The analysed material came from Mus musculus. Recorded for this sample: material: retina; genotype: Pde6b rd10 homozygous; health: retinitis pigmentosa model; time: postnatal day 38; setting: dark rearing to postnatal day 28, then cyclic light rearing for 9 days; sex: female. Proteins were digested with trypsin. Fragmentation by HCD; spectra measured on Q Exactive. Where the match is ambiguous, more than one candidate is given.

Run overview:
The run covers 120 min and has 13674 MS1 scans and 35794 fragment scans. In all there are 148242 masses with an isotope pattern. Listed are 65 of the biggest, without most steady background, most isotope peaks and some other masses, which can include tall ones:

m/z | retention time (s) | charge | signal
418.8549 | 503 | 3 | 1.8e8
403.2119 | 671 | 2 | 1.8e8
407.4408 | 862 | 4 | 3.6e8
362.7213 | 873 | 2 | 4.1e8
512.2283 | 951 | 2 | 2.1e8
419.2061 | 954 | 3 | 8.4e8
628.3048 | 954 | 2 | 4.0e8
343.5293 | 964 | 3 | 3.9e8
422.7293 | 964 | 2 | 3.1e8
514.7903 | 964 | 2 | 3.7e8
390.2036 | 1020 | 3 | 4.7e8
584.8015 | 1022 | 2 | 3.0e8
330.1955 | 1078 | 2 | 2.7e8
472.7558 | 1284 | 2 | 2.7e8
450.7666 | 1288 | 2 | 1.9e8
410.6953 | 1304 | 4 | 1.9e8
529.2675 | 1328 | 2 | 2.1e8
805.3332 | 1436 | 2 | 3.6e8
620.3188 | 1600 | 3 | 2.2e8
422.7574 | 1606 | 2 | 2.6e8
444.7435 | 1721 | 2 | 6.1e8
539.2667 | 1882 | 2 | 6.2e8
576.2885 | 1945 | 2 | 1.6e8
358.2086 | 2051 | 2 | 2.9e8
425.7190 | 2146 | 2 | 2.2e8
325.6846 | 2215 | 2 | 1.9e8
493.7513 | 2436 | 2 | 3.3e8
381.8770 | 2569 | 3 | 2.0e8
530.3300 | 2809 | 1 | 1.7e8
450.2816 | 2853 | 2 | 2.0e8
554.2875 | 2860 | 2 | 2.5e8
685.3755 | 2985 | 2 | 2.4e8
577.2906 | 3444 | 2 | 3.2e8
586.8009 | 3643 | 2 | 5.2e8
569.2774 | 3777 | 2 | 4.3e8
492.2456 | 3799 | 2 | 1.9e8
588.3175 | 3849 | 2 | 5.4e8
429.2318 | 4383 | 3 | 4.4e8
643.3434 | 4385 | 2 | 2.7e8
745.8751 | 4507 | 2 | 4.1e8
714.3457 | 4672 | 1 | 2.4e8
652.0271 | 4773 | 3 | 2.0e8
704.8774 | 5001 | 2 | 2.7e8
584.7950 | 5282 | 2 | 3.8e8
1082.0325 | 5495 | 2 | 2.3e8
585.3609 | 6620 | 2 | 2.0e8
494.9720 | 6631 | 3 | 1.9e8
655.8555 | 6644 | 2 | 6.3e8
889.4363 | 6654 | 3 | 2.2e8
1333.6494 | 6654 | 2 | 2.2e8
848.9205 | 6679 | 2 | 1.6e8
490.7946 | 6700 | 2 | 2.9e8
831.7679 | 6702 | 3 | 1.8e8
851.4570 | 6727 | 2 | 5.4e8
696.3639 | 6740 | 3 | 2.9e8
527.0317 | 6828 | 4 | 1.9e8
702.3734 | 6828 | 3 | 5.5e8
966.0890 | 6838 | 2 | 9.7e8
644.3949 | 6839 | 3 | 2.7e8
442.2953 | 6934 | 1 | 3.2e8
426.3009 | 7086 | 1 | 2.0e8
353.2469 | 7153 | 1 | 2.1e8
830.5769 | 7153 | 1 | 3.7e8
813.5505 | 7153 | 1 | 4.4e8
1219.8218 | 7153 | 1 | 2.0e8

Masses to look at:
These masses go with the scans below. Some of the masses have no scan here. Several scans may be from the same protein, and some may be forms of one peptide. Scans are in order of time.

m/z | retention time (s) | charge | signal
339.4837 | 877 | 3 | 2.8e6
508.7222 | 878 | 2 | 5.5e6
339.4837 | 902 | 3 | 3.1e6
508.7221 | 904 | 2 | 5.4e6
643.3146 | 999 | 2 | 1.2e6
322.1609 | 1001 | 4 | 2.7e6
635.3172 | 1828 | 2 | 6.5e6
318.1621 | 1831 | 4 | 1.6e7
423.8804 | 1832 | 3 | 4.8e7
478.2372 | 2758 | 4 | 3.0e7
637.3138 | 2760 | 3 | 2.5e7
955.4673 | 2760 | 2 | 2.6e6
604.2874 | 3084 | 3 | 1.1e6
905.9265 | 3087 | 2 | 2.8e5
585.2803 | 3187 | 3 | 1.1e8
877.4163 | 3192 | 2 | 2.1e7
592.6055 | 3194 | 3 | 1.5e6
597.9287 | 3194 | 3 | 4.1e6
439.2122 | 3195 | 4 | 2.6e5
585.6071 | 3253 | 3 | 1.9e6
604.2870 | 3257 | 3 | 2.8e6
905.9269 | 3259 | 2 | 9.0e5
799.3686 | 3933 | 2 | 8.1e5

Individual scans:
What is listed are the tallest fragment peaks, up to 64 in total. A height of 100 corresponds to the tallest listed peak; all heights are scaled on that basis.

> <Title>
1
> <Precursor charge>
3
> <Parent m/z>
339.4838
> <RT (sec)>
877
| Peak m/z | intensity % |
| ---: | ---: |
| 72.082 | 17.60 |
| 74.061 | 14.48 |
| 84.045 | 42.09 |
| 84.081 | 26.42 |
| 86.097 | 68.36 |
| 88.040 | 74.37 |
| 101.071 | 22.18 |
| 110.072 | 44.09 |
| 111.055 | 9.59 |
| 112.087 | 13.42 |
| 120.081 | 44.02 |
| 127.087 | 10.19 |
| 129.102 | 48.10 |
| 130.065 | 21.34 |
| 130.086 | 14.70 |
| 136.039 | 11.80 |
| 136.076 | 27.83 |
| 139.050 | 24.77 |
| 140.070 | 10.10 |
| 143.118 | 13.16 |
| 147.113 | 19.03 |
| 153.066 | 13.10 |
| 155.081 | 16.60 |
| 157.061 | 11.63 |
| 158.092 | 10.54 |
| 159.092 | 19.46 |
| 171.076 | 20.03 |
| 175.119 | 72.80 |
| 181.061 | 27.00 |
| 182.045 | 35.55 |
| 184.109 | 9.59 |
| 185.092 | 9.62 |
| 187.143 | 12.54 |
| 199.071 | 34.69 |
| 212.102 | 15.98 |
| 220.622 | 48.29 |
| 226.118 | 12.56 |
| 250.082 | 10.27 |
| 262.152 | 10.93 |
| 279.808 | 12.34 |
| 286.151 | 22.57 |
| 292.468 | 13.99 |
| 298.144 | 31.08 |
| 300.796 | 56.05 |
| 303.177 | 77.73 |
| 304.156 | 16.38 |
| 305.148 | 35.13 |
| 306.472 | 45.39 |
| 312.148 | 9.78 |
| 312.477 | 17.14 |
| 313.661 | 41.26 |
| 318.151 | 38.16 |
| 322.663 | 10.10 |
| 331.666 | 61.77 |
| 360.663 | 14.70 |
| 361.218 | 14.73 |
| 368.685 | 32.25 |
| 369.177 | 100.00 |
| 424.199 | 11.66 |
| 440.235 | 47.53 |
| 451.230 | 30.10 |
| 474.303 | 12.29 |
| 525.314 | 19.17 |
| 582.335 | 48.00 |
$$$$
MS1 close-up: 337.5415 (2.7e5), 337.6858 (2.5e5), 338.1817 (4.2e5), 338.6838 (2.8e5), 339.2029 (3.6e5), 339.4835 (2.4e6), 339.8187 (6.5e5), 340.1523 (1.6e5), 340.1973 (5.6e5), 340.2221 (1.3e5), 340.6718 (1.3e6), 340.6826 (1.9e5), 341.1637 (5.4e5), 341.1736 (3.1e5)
Ion assignments: {"y1 +R": 175.12, "y2 +Q": 303.18, "y3 +H": 440.24, "y3++": 220.62, "y4++ +W": 313.66, "y1-NH3": 158.09, "y2-NH3": 286.15, "y4-NH3++": 305.15, "y5-NH3++": 369.18, "b2-CH4SO": 199.07, "a1": 88.04, "prec-CH4SO+++": 318.15, "immonium Q-NH3": 84.05, "immonium Q": 101.07, "immonium H": 110.07, "immonium R-NH3": 112.09, "immonium W": 159.09}
Likeliest peptide: DM(+15.99)QWHQR (strong)

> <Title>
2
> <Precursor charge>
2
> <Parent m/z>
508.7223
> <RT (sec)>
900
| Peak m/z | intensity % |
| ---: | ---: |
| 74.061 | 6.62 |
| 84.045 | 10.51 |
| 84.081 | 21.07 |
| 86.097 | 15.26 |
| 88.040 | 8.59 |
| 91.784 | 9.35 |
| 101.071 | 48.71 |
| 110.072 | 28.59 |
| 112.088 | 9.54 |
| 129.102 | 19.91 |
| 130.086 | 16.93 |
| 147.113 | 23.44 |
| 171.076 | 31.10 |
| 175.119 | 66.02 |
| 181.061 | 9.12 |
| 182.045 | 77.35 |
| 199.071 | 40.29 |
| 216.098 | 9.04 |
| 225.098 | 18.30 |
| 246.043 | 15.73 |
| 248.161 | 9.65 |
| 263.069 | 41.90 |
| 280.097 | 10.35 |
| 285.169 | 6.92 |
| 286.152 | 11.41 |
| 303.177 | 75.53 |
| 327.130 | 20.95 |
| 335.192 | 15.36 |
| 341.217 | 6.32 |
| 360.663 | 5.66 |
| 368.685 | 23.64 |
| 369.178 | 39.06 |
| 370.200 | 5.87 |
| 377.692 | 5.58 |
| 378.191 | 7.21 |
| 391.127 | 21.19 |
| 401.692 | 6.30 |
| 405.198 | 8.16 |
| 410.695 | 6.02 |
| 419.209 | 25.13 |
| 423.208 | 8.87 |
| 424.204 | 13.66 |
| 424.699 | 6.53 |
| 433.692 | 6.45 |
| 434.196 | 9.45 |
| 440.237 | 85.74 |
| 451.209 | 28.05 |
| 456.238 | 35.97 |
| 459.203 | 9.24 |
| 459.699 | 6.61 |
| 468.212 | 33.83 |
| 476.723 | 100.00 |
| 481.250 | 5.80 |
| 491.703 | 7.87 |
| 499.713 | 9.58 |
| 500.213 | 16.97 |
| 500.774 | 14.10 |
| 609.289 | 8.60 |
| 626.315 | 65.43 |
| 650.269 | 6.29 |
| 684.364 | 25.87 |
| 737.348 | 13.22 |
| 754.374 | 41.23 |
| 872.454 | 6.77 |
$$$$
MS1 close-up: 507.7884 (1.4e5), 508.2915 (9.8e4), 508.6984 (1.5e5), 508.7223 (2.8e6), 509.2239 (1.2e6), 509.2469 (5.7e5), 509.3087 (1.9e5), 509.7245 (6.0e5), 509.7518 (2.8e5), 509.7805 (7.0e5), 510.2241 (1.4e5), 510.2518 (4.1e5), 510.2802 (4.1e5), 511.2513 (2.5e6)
The same neutral mass as scan 1, at another charge and at about the same time. Recurring here: scan 1's y1, y2 and y3.
Ion assignments: {"y1 +R": 175.12, "y2 +Q": 303.18, "y3 +H": 440.24, "y4 +W": 626.32, "y5 +Q": 754.37, "y5++": 377.69, "y6++ +M(+15.99)": 451.21, "b2 +DM(+15.99)": 263.07, "b3 +Q": 391.13, "y2-H2O": 285.17, "y2-NH3": 286.15, "y3-NH3": 423.21, "y4-NH3": 609.29, "y5-NH3": 737.35, "y5-NH3++": 369.18, "y6-CH4SO++": 419.21, "b2-CH4SO": 199.07, "b3-CH4SO": 327.13, "b5-CH4SO": 650.27, "a1": 88.04, "prec-CH4SO++": 476.72, "prec-H2O++": 499.71, "prec-NH3++": 500.21, "immonium Q-NH3": 84.05, "immonium Q": 101.07, "immonium H": 110.07, "immonium R-NH3": 112.09}
Likeliest peptide: DM(+15.99)QWHQR (very strong)

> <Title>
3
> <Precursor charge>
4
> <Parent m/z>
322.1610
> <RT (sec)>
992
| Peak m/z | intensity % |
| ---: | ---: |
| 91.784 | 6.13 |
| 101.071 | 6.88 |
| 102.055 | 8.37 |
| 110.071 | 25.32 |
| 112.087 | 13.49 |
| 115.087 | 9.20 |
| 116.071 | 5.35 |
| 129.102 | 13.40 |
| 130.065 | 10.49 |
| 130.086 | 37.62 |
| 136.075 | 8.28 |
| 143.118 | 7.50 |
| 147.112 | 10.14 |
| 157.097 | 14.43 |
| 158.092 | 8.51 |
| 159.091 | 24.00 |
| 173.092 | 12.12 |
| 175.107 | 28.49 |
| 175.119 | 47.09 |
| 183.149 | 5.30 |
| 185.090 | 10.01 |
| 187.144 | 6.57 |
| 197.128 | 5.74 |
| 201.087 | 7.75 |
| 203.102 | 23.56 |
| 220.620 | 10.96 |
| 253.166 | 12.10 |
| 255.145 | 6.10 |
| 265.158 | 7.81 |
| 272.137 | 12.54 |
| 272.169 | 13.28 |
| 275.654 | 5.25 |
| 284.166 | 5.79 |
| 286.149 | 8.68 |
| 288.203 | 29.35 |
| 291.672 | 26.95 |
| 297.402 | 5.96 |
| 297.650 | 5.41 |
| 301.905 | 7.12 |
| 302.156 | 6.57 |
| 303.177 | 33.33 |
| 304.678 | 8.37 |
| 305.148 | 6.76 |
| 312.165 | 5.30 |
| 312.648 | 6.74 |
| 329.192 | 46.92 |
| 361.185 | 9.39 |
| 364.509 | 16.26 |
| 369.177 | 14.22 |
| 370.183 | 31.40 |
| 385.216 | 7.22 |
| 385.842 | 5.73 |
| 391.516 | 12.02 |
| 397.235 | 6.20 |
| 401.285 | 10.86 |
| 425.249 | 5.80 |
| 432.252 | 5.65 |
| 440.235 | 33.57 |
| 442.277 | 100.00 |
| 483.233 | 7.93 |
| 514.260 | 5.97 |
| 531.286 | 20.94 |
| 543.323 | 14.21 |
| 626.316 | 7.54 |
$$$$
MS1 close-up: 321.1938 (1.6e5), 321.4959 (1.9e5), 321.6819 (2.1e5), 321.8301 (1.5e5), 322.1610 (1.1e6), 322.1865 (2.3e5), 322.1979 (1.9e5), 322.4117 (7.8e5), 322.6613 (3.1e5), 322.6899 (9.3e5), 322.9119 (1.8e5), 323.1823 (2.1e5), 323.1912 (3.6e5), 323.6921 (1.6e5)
Against scan 2, the neutral mass is about 269.18 Da heavier. The peaks in common include that scan's y1, y2, y3 and y4.
Ion assignments: {"y1 +R": 175.12, "y2 +Q": 303.18, "y3 +H": 440.24, "y3++": 220.62, "y4 +W": 626.32, "y8+++": 391.52, "b3 +IRD": 385.22, "y1-NH3": 158.09, "y2-NH3": 286.15, "y4-NH3++": 305.15, "y5-NH3++": 369.18, "b2-NH3": 253.17, "immonium Q": 101.07, "immonium H": 110.07, "immonium R-NH3": 112.09, "immonium W": 159.09}
Likeliest peptide: IRDM(+15.99)QWHQR (very strong)

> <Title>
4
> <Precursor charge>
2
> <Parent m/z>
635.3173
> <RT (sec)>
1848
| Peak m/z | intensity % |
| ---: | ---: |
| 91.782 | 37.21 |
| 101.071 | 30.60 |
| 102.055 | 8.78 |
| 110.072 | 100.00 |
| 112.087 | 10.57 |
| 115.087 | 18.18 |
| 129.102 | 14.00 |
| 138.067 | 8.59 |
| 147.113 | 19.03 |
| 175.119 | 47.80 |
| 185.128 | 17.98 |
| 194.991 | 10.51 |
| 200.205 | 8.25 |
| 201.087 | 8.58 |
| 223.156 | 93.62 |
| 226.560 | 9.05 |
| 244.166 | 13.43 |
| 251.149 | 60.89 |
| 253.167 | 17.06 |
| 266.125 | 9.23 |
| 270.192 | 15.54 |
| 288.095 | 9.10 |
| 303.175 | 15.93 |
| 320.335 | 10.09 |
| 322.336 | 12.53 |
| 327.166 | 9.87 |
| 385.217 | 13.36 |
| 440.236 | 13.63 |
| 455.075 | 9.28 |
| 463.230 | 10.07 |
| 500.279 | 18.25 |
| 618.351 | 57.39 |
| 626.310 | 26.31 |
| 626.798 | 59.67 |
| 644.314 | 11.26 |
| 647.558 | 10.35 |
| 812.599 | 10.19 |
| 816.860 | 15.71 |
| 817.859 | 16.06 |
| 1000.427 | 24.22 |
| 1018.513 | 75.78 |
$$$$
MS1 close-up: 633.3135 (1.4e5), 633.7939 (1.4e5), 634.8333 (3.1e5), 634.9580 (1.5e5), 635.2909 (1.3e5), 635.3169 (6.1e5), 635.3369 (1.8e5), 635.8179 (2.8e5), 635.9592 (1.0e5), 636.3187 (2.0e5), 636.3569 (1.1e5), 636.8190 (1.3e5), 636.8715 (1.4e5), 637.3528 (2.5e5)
Against scan 3, this peptide measures about 15.99 Da lighter. The peaks in common include scan 3's b3, y1, y2, y3 and y4.
Ion assignments: {"y1 +R": 175.12, "y2 +Q": 303.18, "y3 +H": 440.24, "y4 +W": 626.31, "y7 +DMQ": 1000.43, "b2 +IR": 270.19, "b3 +D": 385.22, "b5 +MQ": 644.31, "b2-NH3": 253.17, "prec-NH3++": 626.80, "immonium Q": 101.07, "immonium H": 110.07, "immonium R-NH3": 112.09}
Likeliest peptide: IRDMQWHQR (very strong)

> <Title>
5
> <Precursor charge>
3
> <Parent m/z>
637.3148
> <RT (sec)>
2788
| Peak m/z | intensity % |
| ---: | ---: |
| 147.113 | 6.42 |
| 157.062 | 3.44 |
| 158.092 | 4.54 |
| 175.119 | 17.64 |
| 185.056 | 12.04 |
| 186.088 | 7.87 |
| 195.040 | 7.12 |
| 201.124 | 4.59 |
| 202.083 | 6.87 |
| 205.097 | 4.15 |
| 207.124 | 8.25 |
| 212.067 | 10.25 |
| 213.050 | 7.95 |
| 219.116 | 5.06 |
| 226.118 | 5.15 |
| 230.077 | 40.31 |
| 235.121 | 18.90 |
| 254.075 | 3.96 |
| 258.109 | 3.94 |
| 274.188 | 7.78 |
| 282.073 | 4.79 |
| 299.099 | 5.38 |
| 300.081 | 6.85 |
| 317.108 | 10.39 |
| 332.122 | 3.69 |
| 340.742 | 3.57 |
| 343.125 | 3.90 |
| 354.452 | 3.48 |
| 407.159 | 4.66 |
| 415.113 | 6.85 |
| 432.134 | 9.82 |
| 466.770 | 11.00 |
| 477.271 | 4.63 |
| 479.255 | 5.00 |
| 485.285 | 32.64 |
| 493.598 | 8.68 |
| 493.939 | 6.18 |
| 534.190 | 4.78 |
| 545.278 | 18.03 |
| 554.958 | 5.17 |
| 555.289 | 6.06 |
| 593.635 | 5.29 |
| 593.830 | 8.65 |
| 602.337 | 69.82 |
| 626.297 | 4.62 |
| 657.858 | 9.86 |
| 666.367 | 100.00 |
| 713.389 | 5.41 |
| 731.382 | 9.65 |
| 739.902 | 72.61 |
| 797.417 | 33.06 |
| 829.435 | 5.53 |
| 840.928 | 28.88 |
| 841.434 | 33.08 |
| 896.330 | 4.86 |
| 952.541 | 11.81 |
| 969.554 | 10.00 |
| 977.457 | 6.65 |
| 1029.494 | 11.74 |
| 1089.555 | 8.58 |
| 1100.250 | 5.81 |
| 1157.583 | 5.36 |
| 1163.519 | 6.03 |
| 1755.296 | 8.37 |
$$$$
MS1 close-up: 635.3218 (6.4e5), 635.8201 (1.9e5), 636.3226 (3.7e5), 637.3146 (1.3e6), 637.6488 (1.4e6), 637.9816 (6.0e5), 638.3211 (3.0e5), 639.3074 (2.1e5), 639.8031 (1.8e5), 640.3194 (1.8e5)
Ion assignments: {"y1 +R": 175.12, "y8": 969.55, "y8++": 485.29, "y10++ +PH": 602.34, "y12++ +GA": 666.37, "y13++ +F": 739.90, "y14++ +D": 797.42, "y15++ +S": 840.93, "b2 +DN": 230.08, "b3 +S": 317.11, "b4 +D": 432.13, "y1-NH3": 158.09, "y8-NH3": 952.54, "y10-NH3++": 593.83, "y12-NH3++": 657.86, "y13-NH3++": 731.38, "b2-H2O": 212.07, "b2-NH3": 213.05, "b3-H2O": 299.10, "b3-NH3": 300.08, "b4-NH3": 415.11, "a2": 202.08, "internal FG": 205.10, "internal PH-CO": 207.12, "internal PQ": 226.12, "internal PH": 235.12, "y15++ M+1": 841.43}
Likeliest peptide: DNSDFGAPHPQVQSVRR (strong)

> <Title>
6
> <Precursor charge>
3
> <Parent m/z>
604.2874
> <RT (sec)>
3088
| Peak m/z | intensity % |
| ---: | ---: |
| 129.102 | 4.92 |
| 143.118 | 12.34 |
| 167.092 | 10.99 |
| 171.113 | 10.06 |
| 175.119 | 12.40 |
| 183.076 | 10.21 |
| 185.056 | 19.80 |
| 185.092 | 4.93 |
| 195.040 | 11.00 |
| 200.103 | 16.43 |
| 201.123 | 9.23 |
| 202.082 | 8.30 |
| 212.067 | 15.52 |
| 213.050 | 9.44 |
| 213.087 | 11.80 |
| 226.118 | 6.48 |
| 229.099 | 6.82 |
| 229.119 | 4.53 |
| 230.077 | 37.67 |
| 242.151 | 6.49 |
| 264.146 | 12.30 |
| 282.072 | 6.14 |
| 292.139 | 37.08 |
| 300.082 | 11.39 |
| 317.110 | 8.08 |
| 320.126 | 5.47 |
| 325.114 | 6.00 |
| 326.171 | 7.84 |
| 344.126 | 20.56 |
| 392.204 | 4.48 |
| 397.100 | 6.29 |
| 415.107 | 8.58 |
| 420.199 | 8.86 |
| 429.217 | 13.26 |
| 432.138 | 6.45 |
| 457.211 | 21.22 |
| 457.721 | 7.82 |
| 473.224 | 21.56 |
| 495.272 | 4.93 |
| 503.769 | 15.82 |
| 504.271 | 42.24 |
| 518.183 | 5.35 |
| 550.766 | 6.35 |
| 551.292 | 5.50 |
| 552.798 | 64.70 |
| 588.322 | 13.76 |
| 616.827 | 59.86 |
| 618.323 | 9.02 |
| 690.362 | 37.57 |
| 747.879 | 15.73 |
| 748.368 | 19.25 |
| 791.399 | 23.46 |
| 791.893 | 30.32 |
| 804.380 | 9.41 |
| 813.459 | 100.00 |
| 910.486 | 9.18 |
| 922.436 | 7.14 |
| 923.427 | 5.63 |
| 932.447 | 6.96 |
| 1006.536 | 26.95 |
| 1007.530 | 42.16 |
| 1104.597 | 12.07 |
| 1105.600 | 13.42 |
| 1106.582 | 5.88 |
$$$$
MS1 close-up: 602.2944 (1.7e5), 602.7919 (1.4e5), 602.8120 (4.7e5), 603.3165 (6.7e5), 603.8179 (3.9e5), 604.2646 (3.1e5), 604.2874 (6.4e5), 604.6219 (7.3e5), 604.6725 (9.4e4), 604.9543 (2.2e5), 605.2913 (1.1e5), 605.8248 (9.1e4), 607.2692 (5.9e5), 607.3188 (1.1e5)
Against scan 5, this peptide measures about 99.08 Da lighter. Shared peaks include scan 5's b2, b3, b4 and y1. Moved by the same mass, divided by the ion's charge: scan 5's y10++ to 552.80 (y9++ here), y12++ to 616.83 (y11++ here), y13++ to 690.36 (y12++ here), y14++ to 747.88 (y13++ here), y15++ to 791.40 (y14++ here).
Ion assignments: {"y1 +R": 175.12, "y7": 813.46, "y8 +H(+57.02)": 1007.53, "y8++": 504.27, "y9 +P": 1104.60, "y9++": 552.80, "y10++ +A": 588.32, "y11++ +G": 616.83, "y12++ +F": 690.36, "y13++ +D": 747.88, "y14++ +S": 791.40, "b2 +DN": 230.08, "b3 +S": 317.11, "b4 +D": 432.14, "y8-H2O++": 495.27, "b2-H2O": 212.07, "b2-NH3": 213.05, "b3-NH3": 300.08, "b4-NH3": 415.11, "a2": 202.08, "internal PQ": 226.12, "internal PH(+57.02)-CO": 264.15, "internal PH(+57.02)": 292.14, "internal DFG": 320.13, "internal H(+57.02)PQ": 420.20, "y9 M+1": 1105.60}
Likeliest peptide: DNSDFGAPH(+57.02)PQVQSVR (strong)

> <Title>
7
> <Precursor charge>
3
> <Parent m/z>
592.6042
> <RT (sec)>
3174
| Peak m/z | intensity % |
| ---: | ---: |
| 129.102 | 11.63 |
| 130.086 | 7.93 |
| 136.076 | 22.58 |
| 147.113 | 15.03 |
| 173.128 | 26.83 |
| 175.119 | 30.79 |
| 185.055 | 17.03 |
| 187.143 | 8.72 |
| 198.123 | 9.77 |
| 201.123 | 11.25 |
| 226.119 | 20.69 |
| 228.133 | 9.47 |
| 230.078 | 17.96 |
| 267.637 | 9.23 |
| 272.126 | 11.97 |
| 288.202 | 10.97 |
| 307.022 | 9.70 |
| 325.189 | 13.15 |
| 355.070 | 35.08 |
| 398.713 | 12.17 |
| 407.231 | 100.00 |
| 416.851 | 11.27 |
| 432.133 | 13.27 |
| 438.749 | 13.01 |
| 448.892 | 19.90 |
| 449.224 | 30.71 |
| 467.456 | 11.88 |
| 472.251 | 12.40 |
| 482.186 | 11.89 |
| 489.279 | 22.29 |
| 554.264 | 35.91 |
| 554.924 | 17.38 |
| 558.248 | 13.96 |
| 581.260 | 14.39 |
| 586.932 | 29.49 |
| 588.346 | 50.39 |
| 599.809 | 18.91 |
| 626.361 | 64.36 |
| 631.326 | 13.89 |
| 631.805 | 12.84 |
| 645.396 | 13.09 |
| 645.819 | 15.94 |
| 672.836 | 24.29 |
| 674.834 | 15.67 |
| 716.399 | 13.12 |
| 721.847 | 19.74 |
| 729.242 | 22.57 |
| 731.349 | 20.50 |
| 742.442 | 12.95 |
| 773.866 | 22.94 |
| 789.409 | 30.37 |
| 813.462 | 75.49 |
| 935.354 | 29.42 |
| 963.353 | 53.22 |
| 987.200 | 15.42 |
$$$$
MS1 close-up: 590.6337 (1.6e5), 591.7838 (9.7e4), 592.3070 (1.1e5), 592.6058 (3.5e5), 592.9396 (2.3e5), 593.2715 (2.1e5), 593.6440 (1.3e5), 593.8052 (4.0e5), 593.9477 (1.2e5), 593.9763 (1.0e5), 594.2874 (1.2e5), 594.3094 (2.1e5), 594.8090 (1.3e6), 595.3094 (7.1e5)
Ion assignments: no assignments
Likeliest peptide: unknown

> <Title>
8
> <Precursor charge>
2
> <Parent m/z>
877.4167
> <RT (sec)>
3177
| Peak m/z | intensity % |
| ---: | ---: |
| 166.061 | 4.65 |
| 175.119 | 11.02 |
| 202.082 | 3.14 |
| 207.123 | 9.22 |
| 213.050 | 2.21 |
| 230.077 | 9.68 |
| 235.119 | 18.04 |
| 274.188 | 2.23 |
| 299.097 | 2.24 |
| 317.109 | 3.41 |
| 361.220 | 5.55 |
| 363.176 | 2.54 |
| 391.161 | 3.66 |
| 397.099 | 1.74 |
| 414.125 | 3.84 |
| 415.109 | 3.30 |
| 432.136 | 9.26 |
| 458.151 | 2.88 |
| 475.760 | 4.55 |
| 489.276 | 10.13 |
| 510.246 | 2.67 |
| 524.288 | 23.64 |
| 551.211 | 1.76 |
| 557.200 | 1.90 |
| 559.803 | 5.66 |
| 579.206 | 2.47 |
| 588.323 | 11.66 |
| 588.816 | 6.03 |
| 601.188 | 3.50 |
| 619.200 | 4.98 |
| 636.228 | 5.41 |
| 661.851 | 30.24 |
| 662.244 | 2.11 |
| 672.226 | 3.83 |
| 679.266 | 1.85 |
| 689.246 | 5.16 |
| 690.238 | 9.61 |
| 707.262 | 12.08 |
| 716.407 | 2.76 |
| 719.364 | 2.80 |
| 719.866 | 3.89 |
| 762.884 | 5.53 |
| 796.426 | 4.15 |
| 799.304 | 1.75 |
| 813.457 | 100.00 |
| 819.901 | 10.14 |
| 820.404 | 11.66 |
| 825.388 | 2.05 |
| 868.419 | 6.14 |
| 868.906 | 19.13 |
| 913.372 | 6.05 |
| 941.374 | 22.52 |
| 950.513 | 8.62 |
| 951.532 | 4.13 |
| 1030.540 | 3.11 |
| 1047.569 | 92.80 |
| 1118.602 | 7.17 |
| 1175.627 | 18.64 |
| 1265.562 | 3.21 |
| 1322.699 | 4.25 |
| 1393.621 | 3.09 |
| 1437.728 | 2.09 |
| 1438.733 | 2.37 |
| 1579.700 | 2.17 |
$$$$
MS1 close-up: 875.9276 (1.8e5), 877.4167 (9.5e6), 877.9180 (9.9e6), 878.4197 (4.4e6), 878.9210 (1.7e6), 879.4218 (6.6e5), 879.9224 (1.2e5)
Against scan 6, this peptide measures about 57.02 Da lighter. Recurring here: scan 6's b2, b3, b4, y1 and y7. Moved by the same mass, divided by the ion's charge: that scan's y8 to 950.51, y8++ to 475.76, y9 to 1047.57, y9++ to 524.29, y10++ to 559.80.
Ion assignments: {"y1 +R": 175.12, "y2 +V": 274.19, "y3 +S": 361.22, "y4 +Q": 489.28, "y6 +QV": 716.41, "y7 +P": 813.46, "y8 +H": 950.51, "y8++": 475.76, "y9 +P": 1047.57, "y9++": 524.29, "y10 +A": 1118.60, "y10++": 559.80, "y11 +G": 1175.63, "y11++": 588.32, "y12 +F": 1322.70, "y12++": 661.85, "y13 +D": 1437.73, "y13++": 719.36, "y14++ +S": 762.88, "y15++ +N": 819.90, "b2 +DN": 230.08, "b3 +S": 317.11, "b4 +D": 432.14, "b5 +F": 579.21, "b6 +G": 636.23, "b7 +A": 707.26, "b9 +PH": 941.37, "b12 +PQV": 1265.56, "b13 +Q": 1393.62, "b15 +SV": 1579.70, "y7-NH3": 796.43, "y9-NH3": 1030.54, "b2-NH3": 213.05, "b3-H2O": 299.10, "b4-H2O": 414.13, "b4-NH3": 415.11, "b6-NH3": 619.20, "b7-H2O": 689.25, "b7-NH3": 690.24, "a2": 202.08, "a5": 551.21, "a7": 679.27, "prec-H2O++": 868.42, "prec-NH3++": 868.91, "internal PH-CO": 207.12, "internal PH": 235.12, "internal HPQ": 363.18, "internal DFGA": 391.16, "y13++ M+1": 719.87, "y15++ M+1": 820.40, "y13 M+1": 1438.73}
Likeliest peptide: DNSDFGAPHPQVQSVR (very strong)

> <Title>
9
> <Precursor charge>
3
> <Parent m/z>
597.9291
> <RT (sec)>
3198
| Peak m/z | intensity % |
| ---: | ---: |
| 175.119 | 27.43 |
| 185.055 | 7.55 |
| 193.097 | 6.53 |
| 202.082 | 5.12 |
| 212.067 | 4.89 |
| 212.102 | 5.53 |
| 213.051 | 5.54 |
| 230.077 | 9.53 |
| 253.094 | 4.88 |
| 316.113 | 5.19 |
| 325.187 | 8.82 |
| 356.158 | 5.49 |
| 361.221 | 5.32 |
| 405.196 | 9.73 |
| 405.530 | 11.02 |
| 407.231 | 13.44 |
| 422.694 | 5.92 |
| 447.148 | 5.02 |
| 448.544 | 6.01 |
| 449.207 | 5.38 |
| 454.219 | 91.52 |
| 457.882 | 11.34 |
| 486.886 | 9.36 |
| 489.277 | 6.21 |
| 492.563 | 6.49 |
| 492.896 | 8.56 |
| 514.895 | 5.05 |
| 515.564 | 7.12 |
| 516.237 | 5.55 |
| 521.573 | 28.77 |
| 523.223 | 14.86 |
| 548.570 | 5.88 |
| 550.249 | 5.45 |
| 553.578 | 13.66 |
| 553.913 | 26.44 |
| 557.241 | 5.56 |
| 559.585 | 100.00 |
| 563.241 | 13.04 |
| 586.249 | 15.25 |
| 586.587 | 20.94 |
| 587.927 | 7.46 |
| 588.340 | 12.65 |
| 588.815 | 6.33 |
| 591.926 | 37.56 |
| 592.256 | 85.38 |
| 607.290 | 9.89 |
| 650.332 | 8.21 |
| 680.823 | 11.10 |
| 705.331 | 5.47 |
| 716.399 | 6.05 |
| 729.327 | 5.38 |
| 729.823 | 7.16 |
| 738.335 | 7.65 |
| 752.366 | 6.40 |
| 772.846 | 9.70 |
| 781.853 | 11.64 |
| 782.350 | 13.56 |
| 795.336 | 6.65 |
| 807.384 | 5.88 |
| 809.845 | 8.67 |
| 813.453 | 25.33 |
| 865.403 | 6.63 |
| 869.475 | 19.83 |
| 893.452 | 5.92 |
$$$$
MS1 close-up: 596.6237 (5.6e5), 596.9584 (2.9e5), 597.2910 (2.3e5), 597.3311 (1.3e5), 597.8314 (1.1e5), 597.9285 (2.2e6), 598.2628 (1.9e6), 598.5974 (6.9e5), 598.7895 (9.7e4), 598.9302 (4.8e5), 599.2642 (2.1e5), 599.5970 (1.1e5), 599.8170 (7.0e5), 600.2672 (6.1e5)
Ion assignments: no assignments
Likeliest peptide: none found

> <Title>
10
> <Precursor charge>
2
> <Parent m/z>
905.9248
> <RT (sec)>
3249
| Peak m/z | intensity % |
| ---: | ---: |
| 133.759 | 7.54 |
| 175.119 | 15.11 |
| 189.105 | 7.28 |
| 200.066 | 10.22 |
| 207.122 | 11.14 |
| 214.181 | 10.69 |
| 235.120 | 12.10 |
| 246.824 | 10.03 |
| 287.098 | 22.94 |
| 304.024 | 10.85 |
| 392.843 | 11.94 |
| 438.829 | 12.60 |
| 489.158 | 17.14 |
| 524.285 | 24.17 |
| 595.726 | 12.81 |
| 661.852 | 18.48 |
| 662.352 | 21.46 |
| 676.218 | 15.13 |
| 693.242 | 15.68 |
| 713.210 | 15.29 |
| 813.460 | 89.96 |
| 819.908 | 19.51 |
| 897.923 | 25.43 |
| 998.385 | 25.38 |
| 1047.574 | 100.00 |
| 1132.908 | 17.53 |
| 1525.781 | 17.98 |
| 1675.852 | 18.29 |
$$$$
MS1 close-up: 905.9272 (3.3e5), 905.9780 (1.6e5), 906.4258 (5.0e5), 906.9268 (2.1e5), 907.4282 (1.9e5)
Ion assignments: {"y1 +R": 175.12, "y7": 813.46, "y9 +PH": 1047.57, "y9++": 524.29, "y12++ +FGA": 661.85, "y15++ +NSD": 819.91, "b2 +(+57.02)-DN": 287.10, "b4 +SD": 489.16, "b6 +FG": 693.24, "b9 +APH": 998.39, "b6-NH3": 676.22, "internal PH-CO": 207.12, "internal PH": 235.12, "y12++ M+1": 662.35}
Likeliest peptide: (+57.02)-DNSDFGAPHPQVQSVR (very weak)

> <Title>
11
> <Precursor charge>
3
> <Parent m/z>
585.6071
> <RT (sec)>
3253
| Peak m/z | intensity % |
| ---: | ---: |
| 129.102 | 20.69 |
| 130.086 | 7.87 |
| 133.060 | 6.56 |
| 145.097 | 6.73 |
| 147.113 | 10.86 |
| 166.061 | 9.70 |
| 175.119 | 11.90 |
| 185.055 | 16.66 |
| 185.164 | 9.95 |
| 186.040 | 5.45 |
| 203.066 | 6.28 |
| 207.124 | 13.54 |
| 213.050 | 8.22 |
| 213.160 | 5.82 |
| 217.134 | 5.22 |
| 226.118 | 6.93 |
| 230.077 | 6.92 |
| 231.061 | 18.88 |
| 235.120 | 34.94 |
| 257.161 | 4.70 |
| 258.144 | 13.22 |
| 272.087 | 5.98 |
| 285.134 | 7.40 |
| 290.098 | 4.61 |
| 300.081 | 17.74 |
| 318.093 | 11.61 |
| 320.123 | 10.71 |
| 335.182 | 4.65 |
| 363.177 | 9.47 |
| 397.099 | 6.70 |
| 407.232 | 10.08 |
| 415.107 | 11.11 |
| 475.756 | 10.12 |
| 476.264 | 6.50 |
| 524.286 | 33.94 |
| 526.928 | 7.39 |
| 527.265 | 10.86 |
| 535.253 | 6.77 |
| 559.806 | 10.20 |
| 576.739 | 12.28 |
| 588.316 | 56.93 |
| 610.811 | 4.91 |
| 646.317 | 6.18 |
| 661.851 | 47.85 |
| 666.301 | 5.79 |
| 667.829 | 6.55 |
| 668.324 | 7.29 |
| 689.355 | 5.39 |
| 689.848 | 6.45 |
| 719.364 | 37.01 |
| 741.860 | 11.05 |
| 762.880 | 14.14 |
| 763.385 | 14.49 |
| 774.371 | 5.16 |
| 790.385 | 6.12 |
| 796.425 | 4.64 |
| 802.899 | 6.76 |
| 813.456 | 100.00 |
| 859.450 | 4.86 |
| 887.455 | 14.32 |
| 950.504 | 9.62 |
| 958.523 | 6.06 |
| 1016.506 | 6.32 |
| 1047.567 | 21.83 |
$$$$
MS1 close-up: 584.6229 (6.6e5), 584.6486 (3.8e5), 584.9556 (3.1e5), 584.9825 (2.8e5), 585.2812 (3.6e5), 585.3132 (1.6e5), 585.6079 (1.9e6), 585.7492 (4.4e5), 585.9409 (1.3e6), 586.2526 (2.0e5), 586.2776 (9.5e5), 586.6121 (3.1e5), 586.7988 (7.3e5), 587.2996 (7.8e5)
Relative to scan 8, this peptide measures about 0.98 Da heavier. Recurring here: scan 8's y8++, y9, y9++, y10++, y11++, y12++, y13++ and y14++. Moved by the same mass: that scan's b2 to 231.06, b3 to 318.09.
Ion assignments: {"y1 +R": 175.12, "y7": 813.46, "y7++": 407.23, "y8++ +H": 475.76, "y9 +P": 1047.57, "y9++": 524.29, "y10++ +A": 559.81, "y11++ +G": 588.32, "y12++ +F": 661.85, "y13++ +D": 719.36, "y14++ +S": 762.88, "b2 +DN(+0.98)": 231.06, "b3 +S": 318.09, "y2-NH3": 257.16, "y7-NH3": 796.43, "b2-H2O": 213.05, "b3-H2O": 300.08, "b4-H2O": 415.11, "a2": 203.07, "a3": 290.10, "internal PH-CO": 207.12, "internal PQ": 226.12, "internal PH": 235.12, "internal DFG": 320.12, "internal HPQ": 363.18, "y14++ M+1": 763.39}
Likeliest peptide: DN(+0.98)SDFGAPHPQVQSVR (strong)

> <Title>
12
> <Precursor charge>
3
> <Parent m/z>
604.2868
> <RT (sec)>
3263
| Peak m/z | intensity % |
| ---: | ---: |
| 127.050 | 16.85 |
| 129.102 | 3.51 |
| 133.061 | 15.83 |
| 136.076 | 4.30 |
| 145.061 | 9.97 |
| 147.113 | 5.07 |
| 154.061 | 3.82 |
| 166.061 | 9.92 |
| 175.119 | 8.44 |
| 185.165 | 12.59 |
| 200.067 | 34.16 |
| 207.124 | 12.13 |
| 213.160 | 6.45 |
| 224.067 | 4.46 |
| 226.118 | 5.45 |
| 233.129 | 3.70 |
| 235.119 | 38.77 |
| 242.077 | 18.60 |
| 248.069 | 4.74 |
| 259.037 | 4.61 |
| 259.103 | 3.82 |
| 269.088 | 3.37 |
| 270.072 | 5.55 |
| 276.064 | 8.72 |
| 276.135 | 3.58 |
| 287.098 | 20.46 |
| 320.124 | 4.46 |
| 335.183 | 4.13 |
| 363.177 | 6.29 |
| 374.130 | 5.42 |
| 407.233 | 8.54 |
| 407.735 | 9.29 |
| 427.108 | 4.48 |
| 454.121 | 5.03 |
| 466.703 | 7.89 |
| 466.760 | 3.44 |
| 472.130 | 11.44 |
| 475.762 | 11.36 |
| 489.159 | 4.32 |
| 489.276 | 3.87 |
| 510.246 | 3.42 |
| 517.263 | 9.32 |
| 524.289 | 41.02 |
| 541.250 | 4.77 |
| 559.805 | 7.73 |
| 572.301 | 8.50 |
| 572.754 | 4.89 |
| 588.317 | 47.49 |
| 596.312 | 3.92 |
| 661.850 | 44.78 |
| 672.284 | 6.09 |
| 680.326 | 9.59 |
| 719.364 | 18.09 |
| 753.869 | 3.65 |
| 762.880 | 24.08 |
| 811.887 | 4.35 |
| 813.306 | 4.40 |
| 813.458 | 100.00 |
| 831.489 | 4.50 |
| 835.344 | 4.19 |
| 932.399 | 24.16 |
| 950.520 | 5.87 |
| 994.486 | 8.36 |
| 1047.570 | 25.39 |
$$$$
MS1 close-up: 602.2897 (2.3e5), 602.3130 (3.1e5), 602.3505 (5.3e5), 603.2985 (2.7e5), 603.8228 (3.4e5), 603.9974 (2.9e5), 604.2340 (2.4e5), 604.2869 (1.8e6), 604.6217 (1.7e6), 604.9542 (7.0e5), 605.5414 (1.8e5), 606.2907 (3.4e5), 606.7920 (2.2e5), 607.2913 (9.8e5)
Ion assignments: {"y1 +R": 175.12, "y4 +QSV": 489.28, "y7 +PQV": 813.46, "y7++": 407.23, "y8 +H": 950.52, "y8++": 475.76, "y9 +P": 1047.57, "y9++": 524.29, "y10++ +A": 559.81, "y11++ +G": 588.32, "y12++ +F": 661.85, "y13++ +D": 719.36, "y14++ +S": 762.88, "b2 +(+57.02)-DN": 287.10, "b3 +S": 374.13, "b4 +D": 489.16, "y8-H2O++": 466.76, "y14-H2O++": 753.87, "b2-H2O": 269.09, "b2-NH3": 270.07, "b4-NH3": 472.13, "a1": 145.06, "a2": 259.10, "internal PH-CO": 207.12, "internal PQ": 226.12, "internal PH": 235.12, "internal FGA": 276.14, "internal DFG": 320.12, "internal HPQ": 363.18}
Likeliest peptide: (+57.02)-DNSDFGAPHPQVQSVR (weak); alternatively D(+57.02)NSDFGAPHPQVQSVR (very weak)

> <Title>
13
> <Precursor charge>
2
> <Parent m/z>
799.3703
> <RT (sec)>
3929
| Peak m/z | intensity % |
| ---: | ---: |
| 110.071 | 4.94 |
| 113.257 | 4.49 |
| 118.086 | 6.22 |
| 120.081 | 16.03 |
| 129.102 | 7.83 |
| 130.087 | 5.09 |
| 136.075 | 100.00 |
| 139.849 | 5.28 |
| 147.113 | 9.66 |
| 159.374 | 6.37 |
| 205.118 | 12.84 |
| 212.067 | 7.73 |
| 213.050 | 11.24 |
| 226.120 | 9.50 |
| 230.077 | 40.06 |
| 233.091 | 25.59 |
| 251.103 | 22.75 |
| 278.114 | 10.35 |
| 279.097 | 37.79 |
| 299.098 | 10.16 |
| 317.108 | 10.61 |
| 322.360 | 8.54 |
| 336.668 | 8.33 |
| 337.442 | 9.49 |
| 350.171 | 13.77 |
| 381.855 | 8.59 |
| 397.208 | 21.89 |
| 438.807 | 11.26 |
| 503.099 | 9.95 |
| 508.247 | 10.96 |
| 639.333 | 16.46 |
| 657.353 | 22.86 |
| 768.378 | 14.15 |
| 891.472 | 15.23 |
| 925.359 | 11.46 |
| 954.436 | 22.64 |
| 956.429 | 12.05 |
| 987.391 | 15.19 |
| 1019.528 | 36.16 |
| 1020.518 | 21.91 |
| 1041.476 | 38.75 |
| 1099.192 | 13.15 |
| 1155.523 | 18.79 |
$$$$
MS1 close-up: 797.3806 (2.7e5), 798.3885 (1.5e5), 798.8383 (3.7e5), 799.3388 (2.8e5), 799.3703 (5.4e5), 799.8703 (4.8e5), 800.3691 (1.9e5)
Compared with scan 8, the neutral mass is about 156.09 Da lighter. The peaks in common include scan 8's b2 and b3. Moved by the same mass: scan 8's y7 to 657.35 (y6 here), y9 to 891.47 (y8 here), y11 to 1019.53 (y10 here).
Ion assignments: {"y1 +V": 118.09, "y2 +S": 205.12, "y6": 657.35, "y8 +PH": 891.47, "y10 +GA": 1019.53, "b2 +DN": 230.08, "b3 +S": 317.11, "b2-H2O": 212.07, "b2-NH3": 213.05, "b3-H2O": 299.10, "internal GAP": 226.12, "immonium H": 110.07, "immonium F": 120.08}
Likeliest peptide: DNSDFGAPHPQVQSV (strong)

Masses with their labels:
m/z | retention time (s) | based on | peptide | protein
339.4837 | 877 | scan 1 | DM(+15.99)QWHQR | Crybb2
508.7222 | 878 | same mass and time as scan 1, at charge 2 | DM(+15.99)QWHQR | Crybb2
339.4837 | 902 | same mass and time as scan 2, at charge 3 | DM(+15.99)QWHQR | Crybb2
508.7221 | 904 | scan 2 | DM(+15.99)QWHQR | Crybb2
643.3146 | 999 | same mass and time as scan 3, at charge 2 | IRDM(+15.99)QWHQR | Crybb2
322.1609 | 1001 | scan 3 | IRDM(+15.99)QWHQR | Crybb2
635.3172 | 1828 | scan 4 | IRDMQWHQR | Crybb2
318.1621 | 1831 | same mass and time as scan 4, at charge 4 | IRDMQWHQR | Crybb2
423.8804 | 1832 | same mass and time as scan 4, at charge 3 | IRDMQWHQR | Crybb2
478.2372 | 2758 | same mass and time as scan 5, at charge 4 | DNSDFGAPHPQVQSVRR | Crybb2
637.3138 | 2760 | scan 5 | DNSDFGAPHPQVQSVRR | Crybb2
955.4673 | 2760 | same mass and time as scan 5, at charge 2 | DNSDFGAPHPQVQSVRR | Crybb2
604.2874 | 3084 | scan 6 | DNSDFGAPH(+57.02)PQVQSVR | Crybb2
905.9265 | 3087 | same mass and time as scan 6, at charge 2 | DNSDFGAPH(+57.02)PQVQSVR | Crybb2
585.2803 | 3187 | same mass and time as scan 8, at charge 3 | DNSDFGAPHPQVQSVR | Crybb2
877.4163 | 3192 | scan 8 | DNSDFGAPHPQVQSVR | Crybb2
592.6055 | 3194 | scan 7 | no label | -
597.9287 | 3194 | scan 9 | no label | -
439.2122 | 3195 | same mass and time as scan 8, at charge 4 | DNSDFGAPHPQVQSVR | Crybb2
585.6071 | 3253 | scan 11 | DN(+0.98)SDFGAPHPQVQSVR | Crybb2
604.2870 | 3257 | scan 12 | (+57.02)-DNSDFGAPHPQVQSVR (only a guess) | Crybb2, if the peptide is right
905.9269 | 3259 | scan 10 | (+57.02)-DNSDFGAPHPQVQSVR (only a guess) | Crybb2, if the peptide is right
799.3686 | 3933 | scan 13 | DNSDFGAPHPQVQSV | Crybb2

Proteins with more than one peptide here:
- Scans 1, 2, 3, 4, 5, 6, 8, 11 and 13: 5 peptides of Beta-crystallin B2 (Crybb2, P62696). These scans cover residues 173-198 of its 205 residues. Scans 10 and 12 may belong here too.